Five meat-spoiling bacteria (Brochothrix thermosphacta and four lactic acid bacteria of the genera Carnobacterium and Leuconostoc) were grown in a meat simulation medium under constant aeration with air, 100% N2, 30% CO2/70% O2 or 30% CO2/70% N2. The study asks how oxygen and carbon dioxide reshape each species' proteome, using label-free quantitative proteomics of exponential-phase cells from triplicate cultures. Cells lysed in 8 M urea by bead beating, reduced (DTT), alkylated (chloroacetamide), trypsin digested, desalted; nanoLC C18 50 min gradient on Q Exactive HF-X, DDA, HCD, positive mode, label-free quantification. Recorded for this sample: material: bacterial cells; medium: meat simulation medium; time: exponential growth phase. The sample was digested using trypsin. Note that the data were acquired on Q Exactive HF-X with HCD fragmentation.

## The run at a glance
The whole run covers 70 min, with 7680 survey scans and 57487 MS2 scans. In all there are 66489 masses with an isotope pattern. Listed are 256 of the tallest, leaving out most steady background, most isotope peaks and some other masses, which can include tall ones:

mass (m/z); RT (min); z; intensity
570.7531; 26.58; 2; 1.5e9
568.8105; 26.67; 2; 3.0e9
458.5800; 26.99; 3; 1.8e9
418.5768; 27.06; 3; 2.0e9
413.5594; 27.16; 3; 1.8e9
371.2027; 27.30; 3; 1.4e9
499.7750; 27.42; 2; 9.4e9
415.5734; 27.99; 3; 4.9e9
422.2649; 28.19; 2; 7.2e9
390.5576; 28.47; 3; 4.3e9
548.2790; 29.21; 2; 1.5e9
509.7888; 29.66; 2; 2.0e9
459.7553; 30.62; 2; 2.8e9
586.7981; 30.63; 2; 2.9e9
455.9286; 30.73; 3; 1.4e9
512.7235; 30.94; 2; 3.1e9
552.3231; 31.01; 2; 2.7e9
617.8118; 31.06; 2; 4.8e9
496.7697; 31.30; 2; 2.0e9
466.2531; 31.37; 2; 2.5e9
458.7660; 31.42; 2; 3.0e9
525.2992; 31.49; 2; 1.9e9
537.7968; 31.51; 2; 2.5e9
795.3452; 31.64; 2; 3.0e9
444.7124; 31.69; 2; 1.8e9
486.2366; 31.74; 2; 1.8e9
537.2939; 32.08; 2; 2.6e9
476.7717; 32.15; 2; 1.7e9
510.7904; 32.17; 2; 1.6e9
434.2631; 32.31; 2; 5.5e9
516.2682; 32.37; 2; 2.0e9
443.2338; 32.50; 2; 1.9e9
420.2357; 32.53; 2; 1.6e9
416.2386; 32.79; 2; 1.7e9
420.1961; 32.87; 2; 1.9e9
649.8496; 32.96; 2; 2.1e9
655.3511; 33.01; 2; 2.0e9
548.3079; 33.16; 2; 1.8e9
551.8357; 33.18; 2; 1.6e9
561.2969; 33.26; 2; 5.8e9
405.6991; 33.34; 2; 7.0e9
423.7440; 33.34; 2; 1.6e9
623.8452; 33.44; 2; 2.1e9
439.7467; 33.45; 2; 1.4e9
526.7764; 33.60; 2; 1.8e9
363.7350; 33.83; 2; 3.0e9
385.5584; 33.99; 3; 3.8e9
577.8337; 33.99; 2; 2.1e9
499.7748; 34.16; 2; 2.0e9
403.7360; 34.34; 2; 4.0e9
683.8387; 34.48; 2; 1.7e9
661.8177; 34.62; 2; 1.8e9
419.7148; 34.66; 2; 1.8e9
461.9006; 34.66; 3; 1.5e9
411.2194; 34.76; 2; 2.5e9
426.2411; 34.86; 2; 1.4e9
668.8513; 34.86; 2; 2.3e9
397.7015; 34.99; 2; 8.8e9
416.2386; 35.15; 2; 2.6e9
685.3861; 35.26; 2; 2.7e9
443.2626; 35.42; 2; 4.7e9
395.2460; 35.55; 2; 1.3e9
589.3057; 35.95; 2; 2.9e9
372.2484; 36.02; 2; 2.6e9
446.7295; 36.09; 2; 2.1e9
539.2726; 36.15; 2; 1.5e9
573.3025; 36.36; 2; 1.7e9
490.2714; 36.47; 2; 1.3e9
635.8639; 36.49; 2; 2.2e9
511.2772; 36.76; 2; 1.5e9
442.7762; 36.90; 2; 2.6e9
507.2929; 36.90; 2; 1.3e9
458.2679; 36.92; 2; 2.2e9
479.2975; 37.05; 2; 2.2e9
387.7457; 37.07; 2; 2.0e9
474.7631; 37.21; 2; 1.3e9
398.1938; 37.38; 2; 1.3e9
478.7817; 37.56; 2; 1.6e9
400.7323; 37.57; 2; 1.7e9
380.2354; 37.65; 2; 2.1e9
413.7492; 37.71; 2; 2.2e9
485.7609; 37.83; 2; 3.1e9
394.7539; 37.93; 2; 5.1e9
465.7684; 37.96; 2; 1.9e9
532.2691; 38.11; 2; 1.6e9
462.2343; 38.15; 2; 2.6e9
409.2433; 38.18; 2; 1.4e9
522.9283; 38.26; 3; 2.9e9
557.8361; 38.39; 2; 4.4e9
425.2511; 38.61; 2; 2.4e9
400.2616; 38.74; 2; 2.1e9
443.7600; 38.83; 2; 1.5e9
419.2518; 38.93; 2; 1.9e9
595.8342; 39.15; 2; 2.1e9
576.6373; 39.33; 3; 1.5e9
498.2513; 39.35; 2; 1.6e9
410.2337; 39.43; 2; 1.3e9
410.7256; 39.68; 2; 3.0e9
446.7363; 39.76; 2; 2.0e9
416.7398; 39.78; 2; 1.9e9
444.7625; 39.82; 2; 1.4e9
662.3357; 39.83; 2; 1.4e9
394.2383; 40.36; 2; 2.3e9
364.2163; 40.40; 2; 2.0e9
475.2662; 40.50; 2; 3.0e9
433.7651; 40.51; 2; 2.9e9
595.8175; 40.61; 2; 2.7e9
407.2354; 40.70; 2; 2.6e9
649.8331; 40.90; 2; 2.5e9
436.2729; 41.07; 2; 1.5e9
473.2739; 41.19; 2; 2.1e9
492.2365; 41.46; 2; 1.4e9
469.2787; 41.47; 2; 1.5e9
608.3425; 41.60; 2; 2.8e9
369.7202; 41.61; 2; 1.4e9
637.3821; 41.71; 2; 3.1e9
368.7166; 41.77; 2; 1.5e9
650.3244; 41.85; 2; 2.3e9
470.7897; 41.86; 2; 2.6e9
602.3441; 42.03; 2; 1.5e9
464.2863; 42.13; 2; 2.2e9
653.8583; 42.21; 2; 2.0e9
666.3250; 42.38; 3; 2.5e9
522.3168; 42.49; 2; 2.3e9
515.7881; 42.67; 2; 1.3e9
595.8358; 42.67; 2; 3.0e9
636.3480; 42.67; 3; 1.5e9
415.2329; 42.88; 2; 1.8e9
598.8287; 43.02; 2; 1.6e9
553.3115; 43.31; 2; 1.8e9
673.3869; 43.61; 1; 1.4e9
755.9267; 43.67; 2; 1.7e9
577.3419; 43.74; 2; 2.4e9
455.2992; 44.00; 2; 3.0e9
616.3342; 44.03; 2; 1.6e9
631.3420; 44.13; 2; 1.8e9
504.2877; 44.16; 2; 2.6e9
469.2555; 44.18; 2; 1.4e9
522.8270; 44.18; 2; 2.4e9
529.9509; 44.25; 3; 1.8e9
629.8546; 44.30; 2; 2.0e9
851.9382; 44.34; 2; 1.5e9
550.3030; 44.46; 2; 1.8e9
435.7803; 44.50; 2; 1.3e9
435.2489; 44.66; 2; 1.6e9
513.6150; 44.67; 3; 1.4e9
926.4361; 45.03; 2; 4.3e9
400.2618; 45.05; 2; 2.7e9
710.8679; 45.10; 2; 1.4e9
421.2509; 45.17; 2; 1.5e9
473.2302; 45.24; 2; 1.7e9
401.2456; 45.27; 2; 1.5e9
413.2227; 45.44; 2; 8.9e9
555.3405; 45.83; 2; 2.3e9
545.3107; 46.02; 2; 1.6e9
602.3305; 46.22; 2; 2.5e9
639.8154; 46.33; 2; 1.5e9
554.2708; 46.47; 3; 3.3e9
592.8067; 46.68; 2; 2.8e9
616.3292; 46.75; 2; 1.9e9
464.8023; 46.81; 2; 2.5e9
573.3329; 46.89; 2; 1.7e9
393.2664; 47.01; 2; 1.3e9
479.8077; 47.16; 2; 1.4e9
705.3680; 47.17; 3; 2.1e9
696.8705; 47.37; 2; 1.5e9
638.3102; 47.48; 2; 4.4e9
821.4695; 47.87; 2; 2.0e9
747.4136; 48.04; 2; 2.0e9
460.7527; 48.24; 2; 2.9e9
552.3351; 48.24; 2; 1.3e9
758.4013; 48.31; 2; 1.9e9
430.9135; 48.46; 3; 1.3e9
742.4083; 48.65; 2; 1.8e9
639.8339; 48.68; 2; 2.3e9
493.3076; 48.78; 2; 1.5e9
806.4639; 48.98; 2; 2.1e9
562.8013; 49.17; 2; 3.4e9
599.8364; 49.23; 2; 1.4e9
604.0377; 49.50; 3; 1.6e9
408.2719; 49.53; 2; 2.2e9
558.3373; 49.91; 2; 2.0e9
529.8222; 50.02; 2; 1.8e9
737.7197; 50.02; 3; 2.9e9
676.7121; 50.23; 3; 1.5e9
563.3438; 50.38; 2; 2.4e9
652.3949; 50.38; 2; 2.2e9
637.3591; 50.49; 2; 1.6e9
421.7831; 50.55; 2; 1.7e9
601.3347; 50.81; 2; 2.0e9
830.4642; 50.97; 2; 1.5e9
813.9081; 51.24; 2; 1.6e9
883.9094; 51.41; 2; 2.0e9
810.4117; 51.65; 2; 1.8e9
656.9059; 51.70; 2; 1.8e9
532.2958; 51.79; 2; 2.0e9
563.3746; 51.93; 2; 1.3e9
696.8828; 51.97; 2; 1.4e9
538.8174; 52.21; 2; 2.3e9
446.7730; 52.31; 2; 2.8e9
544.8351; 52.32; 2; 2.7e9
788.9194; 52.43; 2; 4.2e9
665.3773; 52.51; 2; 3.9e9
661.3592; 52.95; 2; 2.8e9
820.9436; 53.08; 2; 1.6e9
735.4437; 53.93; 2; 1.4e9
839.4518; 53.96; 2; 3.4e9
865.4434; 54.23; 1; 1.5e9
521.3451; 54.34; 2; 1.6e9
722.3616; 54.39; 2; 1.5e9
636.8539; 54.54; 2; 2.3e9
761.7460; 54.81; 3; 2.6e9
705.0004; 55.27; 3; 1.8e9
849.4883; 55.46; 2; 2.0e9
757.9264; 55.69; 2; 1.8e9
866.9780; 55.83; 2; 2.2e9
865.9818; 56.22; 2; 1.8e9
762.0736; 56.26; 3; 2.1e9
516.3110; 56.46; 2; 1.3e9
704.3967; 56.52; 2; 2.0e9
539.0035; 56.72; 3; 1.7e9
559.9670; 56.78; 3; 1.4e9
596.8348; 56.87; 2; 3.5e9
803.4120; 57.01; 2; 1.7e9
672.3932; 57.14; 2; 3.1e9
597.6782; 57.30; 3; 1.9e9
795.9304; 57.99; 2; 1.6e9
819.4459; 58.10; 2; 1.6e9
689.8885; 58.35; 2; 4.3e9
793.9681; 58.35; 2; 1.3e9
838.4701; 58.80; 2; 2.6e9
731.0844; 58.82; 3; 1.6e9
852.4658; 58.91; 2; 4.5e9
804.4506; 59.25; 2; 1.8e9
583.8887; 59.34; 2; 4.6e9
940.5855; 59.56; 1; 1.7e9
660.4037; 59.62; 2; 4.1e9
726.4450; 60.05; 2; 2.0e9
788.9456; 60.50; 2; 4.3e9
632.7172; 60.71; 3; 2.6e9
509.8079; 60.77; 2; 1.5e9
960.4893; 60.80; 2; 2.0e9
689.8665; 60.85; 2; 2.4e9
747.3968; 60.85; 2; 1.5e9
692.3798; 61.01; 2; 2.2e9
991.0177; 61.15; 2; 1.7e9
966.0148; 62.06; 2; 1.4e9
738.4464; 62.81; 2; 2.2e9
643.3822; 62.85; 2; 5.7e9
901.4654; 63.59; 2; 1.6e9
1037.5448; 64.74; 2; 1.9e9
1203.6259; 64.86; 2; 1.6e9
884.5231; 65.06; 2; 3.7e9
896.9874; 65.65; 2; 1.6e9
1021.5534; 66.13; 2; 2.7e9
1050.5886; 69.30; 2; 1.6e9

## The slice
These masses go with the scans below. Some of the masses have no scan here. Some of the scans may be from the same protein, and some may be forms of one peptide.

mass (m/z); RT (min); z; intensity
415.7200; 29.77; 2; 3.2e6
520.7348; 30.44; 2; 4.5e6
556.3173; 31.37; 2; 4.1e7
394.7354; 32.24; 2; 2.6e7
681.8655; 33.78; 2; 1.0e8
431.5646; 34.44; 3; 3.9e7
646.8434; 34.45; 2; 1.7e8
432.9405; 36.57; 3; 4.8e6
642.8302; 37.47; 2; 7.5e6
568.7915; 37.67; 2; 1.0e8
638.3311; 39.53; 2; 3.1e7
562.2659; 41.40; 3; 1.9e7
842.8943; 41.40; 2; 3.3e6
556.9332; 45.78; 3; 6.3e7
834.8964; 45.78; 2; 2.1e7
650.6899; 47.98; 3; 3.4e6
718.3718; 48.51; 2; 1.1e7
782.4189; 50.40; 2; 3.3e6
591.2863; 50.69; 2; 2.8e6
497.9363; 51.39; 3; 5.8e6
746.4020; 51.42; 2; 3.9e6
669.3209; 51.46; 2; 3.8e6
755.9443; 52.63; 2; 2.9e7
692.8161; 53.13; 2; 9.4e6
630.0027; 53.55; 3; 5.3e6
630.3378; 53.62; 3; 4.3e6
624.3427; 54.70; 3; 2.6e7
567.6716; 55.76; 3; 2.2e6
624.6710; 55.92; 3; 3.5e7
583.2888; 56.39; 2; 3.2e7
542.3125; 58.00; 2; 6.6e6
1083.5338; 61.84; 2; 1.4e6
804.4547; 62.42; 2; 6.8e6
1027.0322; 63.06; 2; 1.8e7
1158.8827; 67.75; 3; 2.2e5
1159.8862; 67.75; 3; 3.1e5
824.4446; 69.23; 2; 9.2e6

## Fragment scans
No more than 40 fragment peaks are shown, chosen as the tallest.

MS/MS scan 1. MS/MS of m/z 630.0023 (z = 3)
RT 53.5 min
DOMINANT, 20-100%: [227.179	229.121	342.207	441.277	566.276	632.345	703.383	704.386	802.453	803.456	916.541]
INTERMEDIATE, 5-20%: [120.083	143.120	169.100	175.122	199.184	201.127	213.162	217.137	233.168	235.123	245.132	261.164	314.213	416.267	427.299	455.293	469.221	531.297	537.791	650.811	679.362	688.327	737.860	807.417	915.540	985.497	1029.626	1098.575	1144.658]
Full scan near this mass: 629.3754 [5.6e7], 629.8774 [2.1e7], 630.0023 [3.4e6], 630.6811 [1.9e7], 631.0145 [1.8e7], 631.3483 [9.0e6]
Peptide candidates: no peptide assigned

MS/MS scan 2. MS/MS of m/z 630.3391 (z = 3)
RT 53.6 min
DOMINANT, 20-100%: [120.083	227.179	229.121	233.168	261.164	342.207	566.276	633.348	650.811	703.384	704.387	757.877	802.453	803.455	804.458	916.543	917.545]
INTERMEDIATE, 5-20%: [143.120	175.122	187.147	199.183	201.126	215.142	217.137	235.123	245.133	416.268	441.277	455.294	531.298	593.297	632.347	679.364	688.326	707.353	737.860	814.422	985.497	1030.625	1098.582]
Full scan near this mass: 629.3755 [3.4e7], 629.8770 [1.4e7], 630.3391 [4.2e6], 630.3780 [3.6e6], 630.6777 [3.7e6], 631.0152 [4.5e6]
Peptide candidates: unassigned

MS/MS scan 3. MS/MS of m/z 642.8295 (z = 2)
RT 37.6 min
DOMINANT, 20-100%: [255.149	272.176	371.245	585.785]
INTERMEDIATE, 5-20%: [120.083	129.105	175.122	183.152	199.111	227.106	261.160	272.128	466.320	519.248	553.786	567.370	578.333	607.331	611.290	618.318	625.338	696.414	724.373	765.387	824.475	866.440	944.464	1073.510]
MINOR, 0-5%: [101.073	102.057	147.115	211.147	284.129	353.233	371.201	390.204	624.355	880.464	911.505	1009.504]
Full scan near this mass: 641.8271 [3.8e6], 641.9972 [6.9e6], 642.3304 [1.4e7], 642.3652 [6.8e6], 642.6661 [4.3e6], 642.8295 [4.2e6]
Peptide candidates:
* IPEGYIM(ox)TSTR isolated at M+1, near certain, 99%
Source protein: Probable tRNA sulfurtransferase (trmG, A0A2X0SE64)
Ion assignments: immonium E 102.057, y1 175.122, a2 183.152, b2 211.147, internal PEG 284.129, y10-CH4SO²⁺ 553.786, y10²⁺ 585.785, y5 611.290, y6 724.373, y8-CH4SO 880.464, y8 944.464, y9-CH4SO 1009.504, y9 1073.510

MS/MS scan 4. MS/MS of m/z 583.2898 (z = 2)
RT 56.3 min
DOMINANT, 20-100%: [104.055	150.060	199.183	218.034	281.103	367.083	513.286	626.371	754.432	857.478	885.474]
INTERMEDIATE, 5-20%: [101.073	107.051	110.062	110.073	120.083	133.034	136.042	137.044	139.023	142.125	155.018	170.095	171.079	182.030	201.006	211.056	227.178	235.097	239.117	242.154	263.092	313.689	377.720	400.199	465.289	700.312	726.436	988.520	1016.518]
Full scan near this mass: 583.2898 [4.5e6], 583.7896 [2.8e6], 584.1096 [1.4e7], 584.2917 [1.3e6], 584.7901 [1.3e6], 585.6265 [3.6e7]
Peptide candidates:
* RNEILQMMM, near certain, 99%
Source protein: Fe-S cluster assembly ATPase SufC (sufC, A0A291KH10)
Ion assignments: immonium Q 101.073, immonium M 104.055, y1 150.060, internal IL-CO 199.183, internal IL 227.178, internal LQ 242.154, y2-H2O 263.092, y2 281.103, b5²⁺ 313.689, b6²⁺ 377.720, b3 400.199, b4 513.286, b5 626.371, a6 726.436, b6 754.432, a7 857.478, b7 885.474, a8 988.520, b8 1016.518

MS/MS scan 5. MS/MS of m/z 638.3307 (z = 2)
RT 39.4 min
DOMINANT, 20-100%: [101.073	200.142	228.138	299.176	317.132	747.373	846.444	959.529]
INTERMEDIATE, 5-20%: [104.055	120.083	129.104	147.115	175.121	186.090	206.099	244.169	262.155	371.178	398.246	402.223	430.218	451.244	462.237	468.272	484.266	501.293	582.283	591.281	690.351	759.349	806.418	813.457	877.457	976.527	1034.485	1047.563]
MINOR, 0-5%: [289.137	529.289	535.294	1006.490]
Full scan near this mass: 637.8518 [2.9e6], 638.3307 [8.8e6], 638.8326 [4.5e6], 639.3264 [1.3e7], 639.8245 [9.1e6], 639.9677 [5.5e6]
Peptide candidates:
* MGQLVGVEASER, near certain, 99%
Source protein: UPF0210 protein BTBSAS_10170 (BTBSAS_10170, A0A1D2KX52)
Ion assignments: immonium Q 101.073, immonium M 104.055, y1 175.121, internal GQ 186.090, a3 289.137, b3 317.132, a4 402.223, b4 430.218, y4 462.237, a5 501.293, b5 529.289, y10-H2O²⁺ 535.294, y5 591.281, y6 690.351, y7 747.373, y8 846.444, y9 959.529
Further peaks fit a co-eluting peptide: NLAVASTM(ox)GPGLK (2+, m/z 637.85): y1 147.115, b2 228.138, b3 299.176, b4 398.246, y8 806.418, y9 877.457, y10 976.527, y11 1047.563

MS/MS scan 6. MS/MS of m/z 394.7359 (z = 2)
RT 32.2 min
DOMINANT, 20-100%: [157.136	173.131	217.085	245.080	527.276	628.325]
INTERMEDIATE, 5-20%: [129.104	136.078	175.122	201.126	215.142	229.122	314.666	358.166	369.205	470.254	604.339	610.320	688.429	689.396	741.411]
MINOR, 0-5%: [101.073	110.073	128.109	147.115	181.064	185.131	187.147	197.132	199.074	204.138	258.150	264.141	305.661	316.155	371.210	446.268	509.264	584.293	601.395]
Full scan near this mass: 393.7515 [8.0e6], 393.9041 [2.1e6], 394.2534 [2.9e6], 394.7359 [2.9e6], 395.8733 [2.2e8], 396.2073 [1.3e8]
Peptide candidates: unassigned

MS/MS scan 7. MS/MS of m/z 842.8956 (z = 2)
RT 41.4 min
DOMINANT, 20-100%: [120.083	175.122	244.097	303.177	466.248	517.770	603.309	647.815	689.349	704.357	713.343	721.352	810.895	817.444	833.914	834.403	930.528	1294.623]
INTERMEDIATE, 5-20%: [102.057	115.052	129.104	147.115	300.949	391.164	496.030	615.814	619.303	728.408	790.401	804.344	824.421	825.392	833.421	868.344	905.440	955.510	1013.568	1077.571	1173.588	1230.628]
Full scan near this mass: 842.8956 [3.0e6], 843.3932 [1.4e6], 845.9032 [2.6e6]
Peptide candidates:
* GGEFGC(cam)M(ox)IITHYQR, near certain, 99%
Source protein: Fe-S cluster assembly ATPase SufC (sufC, A0A291KH10)
Ion assignments: immonium E 102.057, b2 115.052, immonium F 120.083, y1 175.122, b3 244.097, b4 391.164, y3 466.248, y4 603.309, y10-CH4SO²⁺ 615.814, y9²⁺ 619.303, y10²⁺ 647.815, y11-CH4SO²⁺ 689.349, y5 704.357, y11²⁺ 721.352, b8-CH4SO 804.344, precursor-CH4SO²⁺ 810.895, y6 817.444, b8 868.344, y7 930.528, y8-CH4SO 1013.568, y8 1077.571, y10-CH4SO 1230.628, y10 1294.623

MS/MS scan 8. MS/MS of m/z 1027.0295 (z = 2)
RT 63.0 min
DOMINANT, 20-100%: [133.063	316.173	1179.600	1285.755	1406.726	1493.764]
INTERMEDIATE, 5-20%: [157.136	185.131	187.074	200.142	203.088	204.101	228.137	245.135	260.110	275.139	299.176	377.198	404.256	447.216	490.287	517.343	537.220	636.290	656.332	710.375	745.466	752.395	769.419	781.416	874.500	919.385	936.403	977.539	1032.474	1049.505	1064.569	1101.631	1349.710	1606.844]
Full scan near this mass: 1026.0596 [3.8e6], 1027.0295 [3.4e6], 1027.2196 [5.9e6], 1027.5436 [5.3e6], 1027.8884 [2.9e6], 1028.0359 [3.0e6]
Peptide candidates:
* AMLMLSGGIDSPVAGYLAMR, near certain, 99%
Source protein: Probable tRNA sulfurtransferase (trmG, A0A2X0SE64)
Ion assignments: b2 203.088, internal GGI 228.137, b3 316.173, y3 377.198, b4 447.216, y4 490.287, y6 710.375, y7 781.416, y9 977.539, y10 1064.569, y11 1179.600, y13 1349.710, y14 1406.726, y15 1493.764, y16 1606.844

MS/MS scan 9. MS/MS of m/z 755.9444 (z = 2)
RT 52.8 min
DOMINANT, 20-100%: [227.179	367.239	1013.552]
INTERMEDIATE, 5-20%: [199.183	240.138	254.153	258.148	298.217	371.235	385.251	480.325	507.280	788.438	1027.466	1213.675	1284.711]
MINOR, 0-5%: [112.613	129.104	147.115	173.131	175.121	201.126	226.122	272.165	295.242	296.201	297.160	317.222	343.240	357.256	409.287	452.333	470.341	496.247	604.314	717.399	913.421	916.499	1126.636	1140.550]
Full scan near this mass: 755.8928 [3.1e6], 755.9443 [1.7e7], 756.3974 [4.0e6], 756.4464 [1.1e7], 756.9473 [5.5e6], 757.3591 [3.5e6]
Peptide candidates:
* LIASIPQALAQTER, near certain, 99%
Source protein: UPF0210 protein BTBSAS_10170 (BTBSAS_10170, A0A1D2KX52)
Ion assignments: internal SI-CO 173.131, y1 175.121, a2 199.183, internal SI 201.126, internal PQ 226.122, b2 227.179, internal IAS-H2O 254.153, internal IAS 272.165, internal PQA 297.160, b3 298.217, a4 357.256, b4-H2O 367.239, b4 385.251, b5-H2O 480.325, y9²⁺ 507.280, y5 604.314, y6 717.399, y7 788.438, y8 916.499, y9 1013.552, y10 1126.636, y11 1213.675, y12 1284.711
Further peaks fit a co-eluting peptide: GSILINGTDFTNMK (2+, m/z 755.89): y1 147.115, b3 258.148, b4 371.235, y8 913.421, y9 1027.466, y10 1140.550

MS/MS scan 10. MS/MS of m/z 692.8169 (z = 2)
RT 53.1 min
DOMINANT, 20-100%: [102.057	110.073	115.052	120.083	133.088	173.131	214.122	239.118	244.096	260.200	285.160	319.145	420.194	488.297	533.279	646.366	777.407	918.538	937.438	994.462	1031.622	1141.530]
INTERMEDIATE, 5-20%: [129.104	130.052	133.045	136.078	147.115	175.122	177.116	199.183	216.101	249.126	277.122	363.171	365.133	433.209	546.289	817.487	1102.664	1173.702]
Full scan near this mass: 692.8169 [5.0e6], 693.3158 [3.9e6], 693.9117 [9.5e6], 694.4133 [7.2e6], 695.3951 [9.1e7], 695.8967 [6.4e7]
Compared with scan 7, the neutral mass is about 300.16 Da lighter. Shared peaks include scan 7's b2 and b3. Moved by the same mass: that scan's y8 to 777.407 (y6 here), y10 to 994.462 (y8 here).
Peptide candidates:
* GGEFGC(cam)MIITHY, near certain, 99%
Source protein: Fe-S cluster assembly ATPase SufC (sufC, A0A291KH10)
Ion assignments: immonium E 102.057, immonium H 110.073, b2 115.052, immonium F 120.083, immonium C(cam) 133.045, immonium Y 136.078, a3 216.101, internal TH 239.118, b3 244.096, internal EF-CO 249.126, internal EF 277.122, y2 319.145, internal FGC(cam) 365.133, y3 420.194, y4 533.279, y5 646.366, y6 777.407, y7 937.438, y8 994.462, y9 1141.530

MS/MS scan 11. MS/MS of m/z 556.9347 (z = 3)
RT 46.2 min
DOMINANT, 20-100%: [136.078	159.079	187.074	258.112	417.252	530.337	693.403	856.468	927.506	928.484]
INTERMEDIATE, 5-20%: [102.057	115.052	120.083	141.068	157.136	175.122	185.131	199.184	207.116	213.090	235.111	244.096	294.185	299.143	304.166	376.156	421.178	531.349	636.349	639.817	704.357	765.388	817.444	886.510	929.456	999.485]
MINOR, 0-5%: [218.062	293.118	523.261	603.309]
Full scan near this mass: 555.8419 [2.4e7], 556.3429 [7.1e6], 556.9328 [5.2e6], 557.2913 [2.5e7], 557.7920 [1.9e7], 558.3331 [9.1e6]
Compared with scan 7, the neutral mass is about 15.99 Da lighter. The peaks in common include scan 7's b2, b3, y1, y4, y5 and y6. Shifted by that mass, divided by the ion's charge: scan 7's y10²⁺ to 639.817.
Peptide candidates:
* GGEFGC(cam)MIITHYQR, near certain, 99%
Source protein: Fe-S cluster assembly ATPase SufC (sufC, A0A291KH10)
Ion assignments: immonium E 102.057, b2 115.052, immonium F 120.083, immonium Y 136.078, y1 175.122, b3 244.096, y4 603.309, y10²⁺ 639.817, y5 704.357, y6 817.444
Further peaks fit a co-eluting peptide: DAAYYIIER (2+, m/z 557.29): b2 187.074, b3 258.112, y2 304.166, y3 417.252, b4 421.178, y4 530.337, y5 693.403, y6 856.468, y7 927.506

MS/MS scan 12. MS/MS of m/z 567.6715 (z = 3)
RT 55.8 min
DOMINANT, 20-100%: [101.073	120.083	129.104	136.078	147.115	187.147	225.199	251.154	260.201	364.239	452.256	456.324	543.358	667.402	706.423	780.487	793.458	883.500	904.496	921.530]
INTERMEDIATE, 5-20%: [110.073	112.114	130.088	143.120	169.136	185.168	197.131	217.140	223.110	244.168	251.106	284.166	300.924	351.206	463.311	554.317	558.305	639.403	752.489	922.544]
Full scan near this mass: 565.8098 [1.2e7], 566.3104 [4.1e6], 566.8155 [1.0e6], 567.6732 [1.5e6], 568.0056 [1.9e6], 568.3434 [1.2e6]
Peptide candidates:
* LHLVFGIQSYSPVIK, near certain, 99%
Source protein: Probable tRNA sulfurtransferase (trmG, A0A2X0SE64)
Ion assignments: immonium Q 101.073, immonium H 110.073, immonium F 120.083, y1-H2O 129.104, y1-NH3 130.088, immonium Y 136.078, y1 147.115, internal PV-CO 169.136, internal PV 197.131, internal SY-CO 223.110, internal SY 251.106, b2 251.154, y2 260.201, internal SPV 284.166, b3 364.239, y8-H2O²⁺ 452.256, y4 456.324, b4 463.311, y5 543.358, a6 639.403, b6 667.402, y6 706.423, a7 752.489, b7 780.487, y7 793.458, y8-NH3 904.496

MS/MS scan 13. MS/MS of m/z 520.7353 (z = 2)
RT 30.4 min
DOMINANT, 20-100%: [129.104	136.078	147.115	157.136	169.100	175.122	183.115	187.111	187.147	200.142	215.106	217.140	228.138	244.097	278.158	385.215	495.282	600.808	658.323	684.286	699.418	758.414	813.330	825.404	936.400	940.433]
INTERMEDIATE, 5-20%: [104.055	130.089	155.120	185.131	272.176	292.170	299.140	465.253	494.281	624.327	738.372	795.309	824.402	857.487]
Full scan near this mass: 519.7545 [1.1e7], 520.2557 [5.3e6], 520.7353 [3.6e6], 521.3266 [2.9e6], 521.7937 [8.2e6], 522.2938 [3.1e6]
Peptide candidates:
* NLEGYC(cam)ER, very likely, 90%
Source protein: DNA topoisomerase (CNY62_01530, A0A1D2LZI6)
Ion assignments: immonium Y 136.078, y1 175.122, a2 200.142, b2 228.138, y5 684.286, y6-H2O 795.309, y6 813.330

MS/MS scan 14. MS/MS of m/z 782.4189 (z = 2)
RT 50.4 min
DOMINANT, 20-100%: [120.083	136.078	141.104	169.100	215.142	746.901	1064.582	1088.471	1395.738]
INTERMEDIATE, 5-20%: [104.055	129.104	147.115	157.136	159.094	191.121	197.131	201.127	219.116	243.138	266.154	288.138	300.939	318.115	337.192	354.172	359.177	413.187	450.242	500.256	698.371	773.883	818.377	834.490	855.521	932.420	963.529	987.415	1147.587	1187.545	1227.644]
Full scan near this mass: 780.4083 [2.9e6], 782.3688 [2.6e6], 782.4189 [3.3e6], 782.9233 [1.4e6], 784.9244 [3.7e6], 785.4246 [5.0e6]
Peptide candidates:
* APPAYTEGTLITAMK, near certain, 99%
Source protein: DNA topoisomerase (CNY62_01530, A0A1D2LZI6)
Ion assignments: immonium M 104.055, y1-H2O 129.104, immonium Y 136.078, a2 141.104, y1 147.115, b2 169.100, internal TL-H2O 197.131, internal TL 215.142, b3 266.154, b4 337.192, y4 450.242, b5 500.256, y13²⁺ 698.371, y14²⁺ 746.901, y8 834.490, y9 963.529, y10 1064.582, y11 1227.644, y13 1395.738

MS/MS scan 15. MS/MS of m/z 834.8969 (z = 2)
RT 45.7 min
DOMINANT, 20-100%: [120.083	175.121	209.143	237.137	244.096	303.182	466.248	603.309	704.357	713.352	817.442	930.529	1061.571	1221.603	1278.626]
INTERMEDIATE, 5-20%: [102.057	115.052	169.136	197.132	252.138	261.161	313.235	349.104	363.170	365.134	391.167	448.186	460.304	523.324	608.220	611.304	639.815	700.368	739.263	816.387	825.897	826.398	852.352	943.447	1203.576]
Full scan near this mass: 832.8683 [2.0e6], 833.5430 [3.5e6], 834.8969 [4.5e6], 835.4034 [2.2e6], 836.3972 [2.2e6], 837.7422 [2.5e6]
The same neutral mass as scan 11, in a different charge state and at about the same time. Shared peaks include scan 11's b2, b3, y1, y4, y5, y6 and y10²⁺.
Peptide candidates:
* GGEFGC(cam)MIITHYQR, near certain, 99%
Source protein: Fe-S cluster assembly ATPase SufC (sufC, A0A291KH10)
Ion assignments: immonium E 102.057, b2 115.052, immonium F 120.083, y1 175.121, b3 244.096, y2 303.182, internal GC(cam)M 349.104, a4 363.170, internal FGC(cam) 365.134, b4 391.167, b5 448.186, y3 466.248, y4 603.309, b6 608.220, y9²⁺ 611.304, y10²⁺ 639.815, y5 704.357, y11²⁺ 713.352, b7 739.263, y6 817.442, precursor-H2O²⁺ 825.897, precursor-H2O²⁺ 13C 826.398, b8 852.352, y7 930.529, y8 1061.571, y9 1221.603, y10 1278.626

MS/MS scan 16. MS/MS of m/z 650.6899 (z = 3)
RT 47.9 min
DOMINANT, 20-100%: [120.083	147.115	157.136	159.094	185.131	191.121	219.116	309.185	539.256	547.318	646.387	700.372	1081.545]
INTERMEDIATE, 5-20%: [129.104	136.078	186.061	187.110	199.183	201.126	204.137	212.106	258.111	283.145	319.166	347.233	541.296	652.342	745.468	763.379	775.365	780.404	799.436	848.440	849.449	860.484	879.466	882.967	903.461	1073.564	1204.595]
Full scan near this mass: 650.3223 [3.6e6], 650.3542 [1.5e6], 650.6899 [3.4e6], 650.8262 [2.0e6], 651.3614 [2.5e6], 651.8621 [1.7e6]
Peptide candidates:
* ALEQVKGESFDVVAETVK isolated at M+1, very likely, 90%
Source protein: UPF0210 protein BTBSAS_10170 (BTBSAS_10170, A0A1D2KX52)
Ion assignments: immonium F 120.083, y1-H2O 129.104, y1 147.115, a2 157.136, b2 185.131, internal TV 201.126, internal EQ 258.111, y3 347.233, y5 547.318, y6 646.387, b12²⁺ 652.342, y8 860.484, y16²⁺ 882.967, b11 1204.595

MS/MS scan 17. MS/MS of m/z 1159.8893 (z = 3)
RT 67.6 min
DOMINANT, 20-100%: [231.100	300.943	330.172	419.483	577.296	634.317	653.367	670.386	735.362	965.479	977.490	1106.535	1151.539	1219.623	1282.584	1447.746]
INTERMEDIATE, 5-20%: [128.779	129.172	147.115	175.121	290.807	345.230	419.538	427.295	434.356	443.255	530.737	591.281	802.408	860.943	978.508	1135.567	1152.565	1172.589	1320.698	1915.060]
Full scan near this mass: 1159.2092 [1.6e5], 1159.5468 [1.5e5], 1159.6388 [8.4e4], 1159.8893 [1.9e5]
Peptide candidates:
* ADKEFPFDTNDVNLMVGDAIMDAYNDDIAVR isolated at M+3, toss-up, 55%
* something else, toss-up, 45%
Source protein: Probable tRNA sulfurtransferase (trmG, A0A2X0SE64), if the peptide is right
Ion assignments: y1 175.121, y3 345.230, b5 591.281, y7 802.408, y8 965.479, y10 1151.539, y11 1282.584

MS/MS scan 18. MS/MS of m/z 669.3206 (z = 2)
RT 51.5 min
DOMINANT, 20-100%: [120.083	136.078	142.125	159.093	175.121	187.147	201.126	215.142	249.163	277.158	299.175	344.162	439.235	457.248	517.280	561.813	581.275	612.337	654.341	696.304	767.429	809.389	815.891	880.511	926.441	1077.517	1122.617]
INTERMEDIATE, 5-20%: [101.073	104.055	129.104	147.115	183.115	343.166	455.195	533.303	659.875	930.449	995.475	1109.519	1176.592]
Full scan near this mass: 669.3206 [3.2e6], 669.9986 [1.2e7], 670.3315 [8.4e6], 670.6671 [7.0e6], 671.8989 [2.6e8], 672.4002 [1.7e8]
Peptide candidates:
* EVNWIDGDFSR, near certain, 99%
Source protein: LacI family transcriptional regulator (CNY62_02915, A0A1D2LHB6)
Ion assignments: immonium F 120.083, immonium W 159.093, y1 175.121, a2 201.126, b3 343.166, y5 581.275, y6 696.304, y7 809.389, y8 995.475, y9 1109.519

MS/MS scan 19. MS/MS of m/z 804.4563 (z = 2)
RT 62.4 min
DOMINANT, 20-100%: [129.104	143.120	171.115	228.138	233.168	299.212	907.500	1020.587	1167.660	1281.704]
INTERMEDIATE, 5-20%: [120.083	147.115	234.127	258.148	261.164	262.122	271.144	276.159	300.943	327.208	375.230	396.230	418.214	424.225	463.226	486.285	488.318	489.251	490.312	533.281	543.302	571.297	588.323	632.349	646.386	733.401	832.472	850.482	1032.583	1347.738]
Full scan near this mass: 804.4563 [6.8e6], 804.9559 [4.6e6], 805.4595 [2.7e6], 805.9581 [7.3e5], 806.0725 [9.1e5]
Peptide candidates:
* AVGVNFIGGFSALVEK, near certain, 99%
Source protein: UPF0210 protein BTBSAS_10170 (BTBSAS_10170, A0A1D2KX52)
Ion assignments: immonium F 120.083, y1-H2O 129.104, a2 143.120, y1 147.115, b2 171.115, b3 228.138, internal NF-CO 234.127, y2-H2O 258.148, internal NF 262.122, internal GVN 271.144, y2 276.159, a4 299.212, b4 327.208, y3 375.230, internal GVNF 418.214, b5-NH3 424.225, y4 488.318, b6-NH3 571.297, b6 588.323, y12-H2O²⁺ 632.349, y6 646.386, y8-H2O 832.472, y8 850.482, y9 907.500, y10 1020.587, y11 1167.660, y12 1281.704
Further peaks fit a co-eluting peptide: FLSDISLVDQPFVK (2+, m/z 804.45): b2 261.164, b4 463.226, y4 490.312, y6 733.401, y9 1032.583, y12 1347.738

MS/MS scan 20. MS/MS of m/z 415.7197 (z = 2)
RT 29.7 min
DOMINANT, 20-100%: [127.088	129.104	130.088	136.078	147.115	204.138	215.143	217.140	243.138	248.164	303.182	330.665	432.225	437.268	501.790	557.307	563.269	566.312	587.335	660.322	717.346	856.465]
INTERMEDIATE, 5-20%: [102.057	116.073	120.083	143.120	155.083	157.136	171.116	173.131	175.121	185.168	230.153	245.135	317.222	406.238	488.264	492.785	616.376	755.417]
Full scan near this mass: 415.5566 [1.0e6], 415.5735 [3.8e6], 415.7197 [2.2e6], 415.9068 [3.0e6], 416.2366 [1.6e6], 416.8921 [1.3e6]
Peptide candidates:
* LGPMEQR, near certain, 99%
Source protein: DNA topoisomerase (CNY62_01530, A0A1D2LZI6)
Ion assignments: immonium E 102.057, a2 143.120, b2 171.116, y1 175.121, y2 303.182, y5²⁺ 330.665, y3 432.225, y4 563.269, y5 660.322, y6 717.346

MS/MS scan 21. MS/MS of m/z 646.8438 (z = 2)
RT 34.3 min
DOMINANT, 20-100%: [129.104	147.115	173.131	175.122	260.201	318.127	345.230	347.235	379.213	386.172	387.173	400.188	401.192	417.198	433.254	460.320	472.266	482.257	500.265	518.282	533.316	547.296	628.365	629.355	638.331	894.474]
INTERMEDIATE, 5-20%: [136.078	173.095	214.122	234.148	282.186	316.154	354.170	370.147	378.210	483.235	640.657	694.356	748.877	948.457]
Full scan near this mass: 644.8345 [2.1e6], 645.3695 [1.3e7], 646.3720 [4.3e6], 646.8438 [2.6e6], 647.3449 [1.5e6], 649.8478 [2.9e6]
Peptide candidates:
* RLEAEGYEGIR, very likely, 90%
Source protein: Fe-S cluster assembly ATPase SufC (sufC, A0A291KH10)
Ion assignments: immonium Y 136.078, y1 175.122, y3 345.230, b7-H2O²⁺ 401.192, precursor-NH3²⁺ 638.331, y6 694.356, b8 948.457

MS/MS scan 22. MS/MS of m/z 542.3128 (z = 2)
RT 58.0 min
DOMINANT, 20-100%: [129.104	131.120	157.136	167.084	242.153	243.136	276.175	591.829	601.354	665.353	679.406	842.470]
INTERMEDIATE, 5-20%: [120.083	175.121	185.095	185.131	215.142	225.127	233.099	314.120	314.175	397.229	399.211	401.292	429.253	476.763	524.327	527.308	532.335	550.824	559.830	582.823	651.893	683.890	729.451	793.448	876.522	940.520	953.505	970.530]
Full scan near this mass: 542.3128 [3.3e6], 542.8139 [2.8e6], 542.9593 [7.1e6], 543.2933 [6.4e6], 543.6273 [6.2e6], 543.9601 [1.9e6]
Peptide candidates:
* IQYFMLLR, near certain, 99%
Source protein: Mga helix-turn-helix domain-containing protein (CNY62_07820, A0A1D2LYV6)
Ion assignments: immonium F 120.083, y1 175.121, b2-NH3 225.127, b2 242.153, y3 401.292, y4 532.335, y5 679.406, y6 842.470, y7-NH3 953.505, y7 970.530

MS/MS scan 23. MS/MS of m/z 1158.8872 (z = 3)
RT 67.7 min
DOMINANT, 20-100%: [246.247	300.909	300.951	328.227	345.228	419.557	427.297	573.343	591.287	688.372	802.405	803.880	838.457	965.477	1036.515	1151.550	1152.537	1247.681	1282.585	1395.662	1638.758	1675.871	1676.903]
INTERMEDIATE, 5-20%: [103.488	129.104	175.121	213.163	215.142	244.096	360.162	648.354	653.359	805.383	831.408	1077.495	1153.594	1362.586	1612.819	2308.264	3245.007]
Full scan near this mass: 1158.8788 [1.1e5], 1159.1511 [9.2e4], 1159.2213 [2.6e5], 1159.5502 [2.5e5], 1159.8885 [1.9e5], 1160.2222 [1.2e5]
Peptide candidates:
* ADKEFPFDTNDVNLMVGDAIMDAYNDDIAVR, very likely, 90%
Source protein: Probable tRNA sulfurtransferase (trmG, A0A2X0SE64)
Ion assignments: y1 175.121, internal GDA 244.096, y3 345.228, internal IMD 360.162, y5 573.343, b5 591.287, y6 688.372, y7 802.405, b14²⁺ 803.880, y8 965.477, y9 1036.515, y10 1151.550, y11 1282.585, b12-NH3 1362.586, y12 1395.662, y15 1638.758

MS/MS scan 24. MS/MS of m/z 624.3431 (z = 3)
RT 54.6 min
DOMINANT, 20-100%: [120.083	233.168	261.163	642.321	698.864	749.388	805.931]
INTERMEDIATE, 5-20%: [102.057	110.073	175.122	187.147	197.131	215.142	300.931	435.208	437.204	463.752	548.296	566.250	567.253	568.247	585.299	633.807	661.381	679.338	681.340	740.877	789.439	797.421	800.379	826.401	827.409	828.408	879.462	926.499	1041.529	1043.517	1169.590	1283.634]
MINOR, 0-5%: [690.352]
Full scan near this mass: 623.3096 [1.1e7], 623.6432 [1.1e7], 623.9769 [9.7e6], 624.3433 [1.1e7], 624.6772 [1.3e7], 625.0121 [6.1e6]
Peptide candidates:
* LFITLNGADHQLIMER, near certain, 99%
Source protein: Probable tRNA sulfurtransferase (trmG, A0A2X0SE64)
Ion assignments: immonium E 102.057, immonium H 110.073, immonium F 120.083, y1 175.122, a2 233.168, b2 261.163, y3 435.208, y7²⁺ 463.752, y4 548.296, y10²⁺ 585.299, y11-NH3²⁺ 633.807, y11²⁺ 642.321, y5 661.381, y12-NH3²⁺ 690.352, y12²⁺ 698.864, y13-NH3²⁺ 740.877, y13²⁺ 749.388, y6 789.439, y14-NH3²⁺ 797.421, y14²⁺ 805.931, y15²⁺ 879.462, y7 926.499, y8 1041.529, y10 1169.590, y11 1283.634
Further peaks fit a co-eluting peptide: LTNHGYNIEFIEMMR (3+, m/z 623.31): b2 215.142, y3 437.204, y4 566.250, y5 679.338, b7 800.379, y6 826.401

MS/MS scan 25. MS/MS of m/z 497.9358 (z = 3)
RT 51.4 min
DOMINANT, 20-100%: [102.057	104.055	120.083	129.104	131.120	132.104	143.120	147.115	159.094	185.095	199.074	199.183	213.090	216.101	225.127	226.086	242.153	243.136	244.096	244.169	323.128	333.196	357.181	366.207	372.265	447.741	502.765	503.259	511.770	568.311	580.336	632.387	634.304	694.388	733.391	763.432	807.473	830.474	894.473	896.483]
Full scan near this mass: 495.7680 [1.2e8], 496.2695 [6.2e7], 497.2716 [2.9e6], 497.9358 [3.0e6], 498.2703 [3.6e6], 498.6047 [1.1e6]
Peptide candidates:
* NEILQMMM(ox)IKPK, very likely, 95%
Source protein: Fe-S cluster assembly ATPase SufC (sufC, A0A291KH10)
Ion assignments: immonium E 102.057, immonium M 104.055, y1-H2O 129.104, y1 147.115, a2 216.101, internal EI-H2O 225.127, b2-H2O 226.086, internal LQ 242.153, internal EI 243.136, b2 244.096, y2 244.169, b3 357.181, y3 372.265, y7²⁺ 447.741, y8-NH3²⁺ 503.259, y8²⁺ 511.770, y9²⁺ 568.311, y5 632.387, y6 763.432, y7-CH4SO 830.474, y7 894.473

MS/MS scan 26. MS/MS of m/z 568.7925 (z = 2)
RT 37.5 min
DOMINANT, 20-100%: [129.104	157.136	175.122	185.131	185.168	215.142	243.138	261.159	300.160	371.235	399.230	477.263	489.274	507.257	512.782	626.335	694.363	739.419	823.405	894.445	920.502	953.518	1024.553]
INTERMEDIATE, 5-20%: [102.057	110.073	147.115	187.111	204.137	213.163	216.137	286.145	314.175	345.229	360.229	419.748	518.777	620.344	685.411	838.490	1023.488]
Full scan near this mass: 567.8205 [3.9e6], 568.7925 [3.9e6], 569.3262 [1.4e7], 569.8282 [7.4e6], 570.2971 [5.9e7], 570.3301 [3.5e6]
Relative to scan 21, this peptide measures about 156.10 Da lighter. The peaks in common include that scan's y1, y3 and y6.
Peptide candidates:
* LEAEGYEGIR, near certain, 99%
Source protein: Fe-S cluster assembly ATPase SufC (sufC, A0A291KH10)
Ion assignments: immonium E 102.057, y1 175.122, a2 215.142, b2 243.138, b3 314.175, y3 345.229, y6 694.363, y7 823.405, y8 894.445, y9 1023.488
Further peaks fit a co-eluting peptide: IADVIHEVGGK (2+, m/z 569.33): y1 147.115, b2 185.131, y2 204.137, y3 261.159, b3 300.160, y4 360.229, b4 399.230, y5 489.274, y6 626.335, y7 739.419, y8 838.490, y9 953.518, y10 1024.553

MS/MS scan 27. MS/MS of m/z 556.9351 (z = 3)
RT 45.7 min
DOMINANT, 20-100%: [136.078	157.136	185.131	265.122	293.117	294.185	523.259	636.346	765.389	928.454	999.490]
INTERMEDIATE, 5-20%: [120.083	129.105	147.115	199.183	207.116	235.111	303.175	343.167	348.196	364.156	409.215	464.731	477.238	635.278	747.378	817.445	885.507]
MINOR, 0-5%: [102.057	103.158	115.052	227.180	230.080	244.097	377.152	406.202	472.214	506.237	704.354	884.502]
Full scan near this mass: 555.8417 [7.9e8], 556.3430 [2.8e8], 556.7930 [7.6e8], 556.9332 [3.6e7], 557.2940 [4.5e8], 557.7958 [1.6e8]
Same precursor as scan 11 and at about the same time. The peaks in common include scan 11's b2, b3, y5 and y6.
Peptide candidates:
* GGEFGC(cam)MIITHYQR, very likely, 90%
Source protein: Fe-S cluster assembly ATPase SufC (sufC, A0A291KH10)
Ion assignments: immonium E 102.057, b2 115.052, immonium F 120.083, immonium Y 136.078, b3 244.097, y2 303.175, y6²⁺ 409.215, y5 704.354, y6 817.445
Further peaks fit a co-eluting peptide: LAYEINDFK (2+, m/z 556.79): y1 147.115, b2 185.131, y2 294.185, b3 348.196, b4 477.238, y4 523.259, y5 636.346, y6 765.389, y7 928.454, y8 999.490

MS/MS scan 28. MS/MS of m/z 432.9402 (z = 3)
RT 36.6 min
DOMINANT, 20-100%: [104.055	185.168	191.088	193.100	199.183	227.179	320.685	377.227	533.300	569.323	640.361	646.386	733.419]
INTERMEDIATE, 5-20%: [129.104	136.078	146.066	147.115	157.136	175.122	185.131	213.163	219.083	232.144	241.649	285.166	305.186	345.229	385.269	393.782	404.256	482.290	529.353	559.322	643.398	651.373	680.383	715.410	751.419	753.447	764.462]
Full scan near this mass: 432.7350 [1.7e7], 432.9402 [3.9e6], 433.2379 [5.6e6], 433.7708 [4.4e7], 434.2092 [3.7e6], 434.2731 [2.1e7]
Peptide candidates:
* IVILAEKPSQAK, toss-up, 45%
* something else, toss-up, 55%
Source protein: DNA topoisomerase (CNY62_01530, A0A1D2LZI6), if the peptide is right
Ion assignments: y1 147.115, a2 185.168, b2 213.163

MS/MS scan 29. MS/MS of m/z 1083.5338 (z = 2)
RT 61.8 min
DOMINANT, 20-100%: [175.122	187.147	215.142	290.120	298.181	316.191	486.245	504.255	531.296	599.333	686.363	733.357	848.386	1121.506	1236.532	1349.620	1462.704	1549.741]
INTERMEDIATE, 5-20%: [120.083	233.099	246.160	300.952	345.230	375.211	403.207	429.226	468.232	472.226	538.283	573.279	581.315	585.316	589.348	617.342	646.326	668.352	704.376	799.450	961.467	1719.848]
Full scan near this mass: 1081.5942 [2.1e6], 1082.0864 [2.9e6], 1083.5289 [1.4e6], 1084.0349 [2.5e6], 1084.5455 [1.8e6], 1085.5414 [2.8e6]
Peptide candidates:
* TITMGISLLDC(cam)IDSDGEVAR, very likely, 90%
Source protein: UPF0210 protein BTBSAS_10170 (BTBSAS_10170, A0A1D2KX52)
Ion assignments: y1 175.122, a2 187.147, b2 215.142, internal TM 233.099, y2 246.160, internal TMG 290.120, b3-H2O 298.181, b3 316.191, y3 345.230, internal ITMG 403.207, b4-H2O 429.226, b5-H2O 486.245, b5 504.255, y5 531.296, a6 589.348, b6-H2O 599.333, b6 617.342, y6 646.326, b7-H2O 686.363, b7 704.376, y7 733.357, b8-H2O 799.450, y8 848.386, y9 961.467, y10 1121.506, y11 1236.532, y12 1349.620, y13 1462.704, y14 1549.741, y16 1719.848

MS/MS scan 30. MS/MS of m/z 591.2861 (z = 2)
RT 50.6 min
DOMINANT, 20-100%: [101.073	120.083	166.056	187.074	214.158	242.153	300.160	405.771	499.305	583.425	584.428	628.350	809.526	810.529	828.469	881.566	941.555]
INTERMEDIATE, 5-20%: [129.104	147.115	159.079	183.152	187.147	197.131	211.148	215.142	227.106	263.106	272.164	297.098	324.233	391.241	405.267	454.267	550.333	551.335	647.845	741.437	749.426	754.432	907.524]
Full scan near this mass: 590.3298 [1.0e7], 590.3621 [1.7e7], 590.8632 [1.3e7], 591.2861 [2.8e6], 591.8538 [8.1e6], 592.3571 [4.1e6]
Peptide candidates:
* RNEILQMMM(ox), long shot, 25%
* something else, likely, 75%
Source protein: Fe-S cluster assembly ATPase SufC (sufC, A0A291KH10), if the peptide is right
Ion assignments: y1 166.056, y2 297.098, b6 754.432

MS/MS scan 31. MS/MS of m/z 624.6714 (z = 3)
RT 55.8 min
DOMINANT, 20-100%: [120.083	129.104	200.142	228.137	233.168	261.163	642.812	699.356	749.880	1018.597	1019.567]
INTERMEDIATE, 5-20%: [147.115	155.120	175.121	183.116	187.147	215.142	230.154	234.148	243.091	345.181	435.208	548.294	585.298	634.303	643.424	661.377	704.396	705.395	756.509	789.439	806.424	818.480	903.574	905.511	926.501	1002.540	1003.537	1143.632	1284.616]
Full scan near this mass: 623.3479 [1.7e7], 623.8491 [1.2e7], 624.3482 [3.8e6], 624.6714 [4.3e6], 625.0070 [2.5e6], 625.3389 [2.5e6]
Against scan 24, this peptide measures about 0.98 Da heavier. Shared peaks include scan 24's b2, y1, y3, y4, y5, y6, y7 and y10²⁺. Moved by the same mass, divided by the ion's charge: scan 24's y11 to 1284.616, y11²⁺ to 642.812, y12²⁺ to 699.356, y13²⁺ to 749.880, y14²⁺ to 806.424.
Peptide candidates:
* LFITLN(deam)GADHQLIMER, near certain, 99%
Source protein: Probable tRNA sulfurtransferase (trmG, A0A2X0SE64)
Ion assignments: immonium F 120.083, y1 175.121, internal IT-CO 187.147, internal IT 215.142, a2 233.168, b2 261.163, y3 435.208, y4 548.294, y10²⁺ 585.298, y11-NH3²⁺ 634.303, y11²⁺ 642.812, y5 661.377, y12²⁺ 699.356, y13²⁺ 749.880, y6 789.439, y14²⁺ 806.424, y7 926.501, y11 1284.616

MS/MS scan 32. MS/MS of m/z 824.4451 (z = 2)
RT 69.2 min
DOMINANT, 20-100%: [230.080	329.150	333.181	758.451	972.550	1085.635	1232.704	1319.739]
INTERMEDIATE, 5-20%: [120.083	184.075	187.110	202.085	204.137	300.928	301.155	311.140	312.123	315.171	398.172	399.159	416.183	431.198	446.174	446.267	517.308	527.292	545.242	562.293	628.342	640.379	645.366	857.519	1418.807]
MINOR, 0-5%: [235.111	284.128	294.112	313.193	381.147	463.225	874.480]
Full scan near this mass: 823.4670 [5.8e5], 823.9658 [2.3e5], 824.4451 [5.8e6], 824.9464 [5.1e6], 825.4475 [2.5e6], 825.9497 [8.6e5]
Peptide candidates:
* NDVSFLDVIQAIEGK, near certain, 99%
Source protein: Rrf2 family transcriptional regulator (CNY62_03585, A0A1D2LJY5)
Ion assignments: immonium F 120.083, y2-NH3 187.110, a2 202.085, y2 204.137, b2 230.080, internal SF 235.111, a3 301.155, b3-H2O 311.140, b3-NH3 312.123, internal IQA 313.193, y3-H2O 315.171, b3 329.150, y3 333.181, b4-H2O 398.172, b4-NH3 399.159, b4 416.183, y4 446.267, internal SFLD 463.225, y5 517.308, b5-H2O 545.242, y6-NH3 628.342, y6 645.366, y7 758.451, y8 857.519, y9 972.550, y10 1085.635, y11 1232.704, y12 1319.739, y13 1418.807

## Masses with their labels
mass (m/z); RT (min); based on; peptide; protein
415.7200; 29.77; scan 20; LGPMEQR; DNA topoisomerase (A0A1D2LZI6)
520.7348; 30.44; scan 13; NLEGYC(cam)ER; DNA topoisomerase (A0A1D2LZI6)
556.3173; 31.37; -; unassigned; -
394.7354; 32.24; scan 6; unassigned; -
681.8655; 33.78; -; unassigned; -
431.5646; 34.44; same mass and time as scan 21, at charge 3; RLEAEGYEGIR; sufC
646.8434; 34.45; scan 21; RLEAEGYEGIR; sufC
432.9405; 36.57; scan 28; IVILAEKPSQAK (only a guess); DNA topoisomerase (A0A1D2LZI6), if the peptide is right
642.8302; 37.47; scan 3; IPEGYIM(ox)TSTR isolated at M+1; trmG
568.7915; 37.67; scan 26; LEAEGYEGIR; sufC
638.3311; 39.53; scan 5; MGQLVGVEASER; UPF0210 protein BTBSAS_10170 (A0A1D2KX52)
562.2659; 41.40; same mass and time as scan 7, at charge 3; GGEFGC(cam)M(ox)IITHYQR; sufC
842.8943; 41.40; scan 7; GGEFGC(cam)M(ox)IITHYQR; sufC
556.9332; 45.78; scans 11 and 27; GGEFGC(cam)MIITHYQR; sufC
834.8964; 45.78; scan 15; GGEFGC(cam)MIITHYQR; sufC
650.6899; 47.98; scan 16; ALEQVKGESFDVVAETVK isolated at M+1; UPF0210 protein BTBSAS_10170 (A0A1D2KX52)
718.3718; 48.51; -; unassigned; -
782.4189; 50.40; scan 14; APPAYTEGTLITAMK; DNA topoisomerase (A0A1D2LZI6)
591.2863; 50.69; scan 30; RNEILQMMM(ox) (only a guess); sufC, if the peptide is right
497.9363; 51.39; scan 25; NEILQMMM(ox)IKPK; sufC
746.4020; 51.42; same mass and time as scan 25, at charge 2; NEILQMMM(ox)IKPK; sufC
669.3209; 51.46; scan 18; EVNWIDGDFSR; LacI family transcriptional regulator (A0A1D2LHB6)
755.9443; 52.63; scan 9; LIASIPQALAQTER; UPF0210 protein BTBSAS_10170 (A0A1D2KX52)
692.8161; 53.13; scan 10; GGEFGC(cam)MIITHY; sufC
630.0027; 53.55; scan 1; unassigned; -
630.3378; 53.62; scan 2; unassigned; -
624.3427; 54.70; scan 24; LFITLNGADHQLIMER; trmG
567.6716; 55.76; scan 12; LHLVFGIQSYSPVIK; trmG
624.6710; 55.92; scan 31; LFITLN(deam)GADHQLIMER; trmG
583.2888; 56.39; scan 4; RNEILQMMM; sufC
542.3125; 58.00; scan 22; IQYFMLLR; Mga helix-turn-helix domain-containing protein (A0A1D2LYV6)
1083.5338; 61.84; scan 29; TITMGISLLDC(cam)IDSDGEVAR; UPF0210 protein BTBSAS_10170 (A0A1D2KX52)
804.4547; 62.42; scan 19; AVGVNFIGGFSALVEK; UPF0210 protein BTBSAS_10170 (A0A1D2KX52)
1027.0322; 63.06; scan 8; AMLMLSGGIDSPVAGYLAMR; trmG
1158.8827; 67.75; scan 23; ADKEFPFDTNDVNLMVGDAIMDAYNDDIAVR; trmG
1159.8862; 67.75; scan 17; ADKEFPFDTNDVNLMVGDAIMDAYNDDIAVR isolated at M+3 (uncertain); trmG, if the peptide is right
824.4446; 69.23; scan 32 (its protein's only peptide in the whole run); NDVSFLDVIQAIEGK; Rrf2 family transcriptional regulator (A0A1D2LJY5) (rests on one peptide)

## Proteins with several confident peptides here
- Scans 3, 8, 12, 23, 24 and 31: 5 peptides of Probable tRNA sulfurtransferase (trmG, A0A2X0SE64). These scans cover residues 51-81, 114-144, 182-201 and 257-267 of its 405 residues. Scan 17 may belong here too.
- Scans 4, 7, 10, 11, 15, 21, 25, 26 and 27: 6 peptides of Fe-S cluster assembly ATPase SufC (sufC, A0A291KH10). These scans cover residues 155-167, 195-208 and 237-247 of its 262 residues. Scan 30 may belong here too.
- Scans 5, 9, 16, 19 and 29: 5 peptides of UPF0210 protein BTBSAS_10170 (BTBSAS_10170, A0A1D2KX52). These scans cover residues 22-41, 105-120, 129-142, 226-243 and 252-263 of its 451 residues.
- Scans 13, 14 and 20: 3 peptides of DNA topoisomerase (CNY62_01530, A0A1D2LZI6). These scans cover residues 340-347, 390-396 and 479-493 of its 705 residues. Scan 28 may belong here too.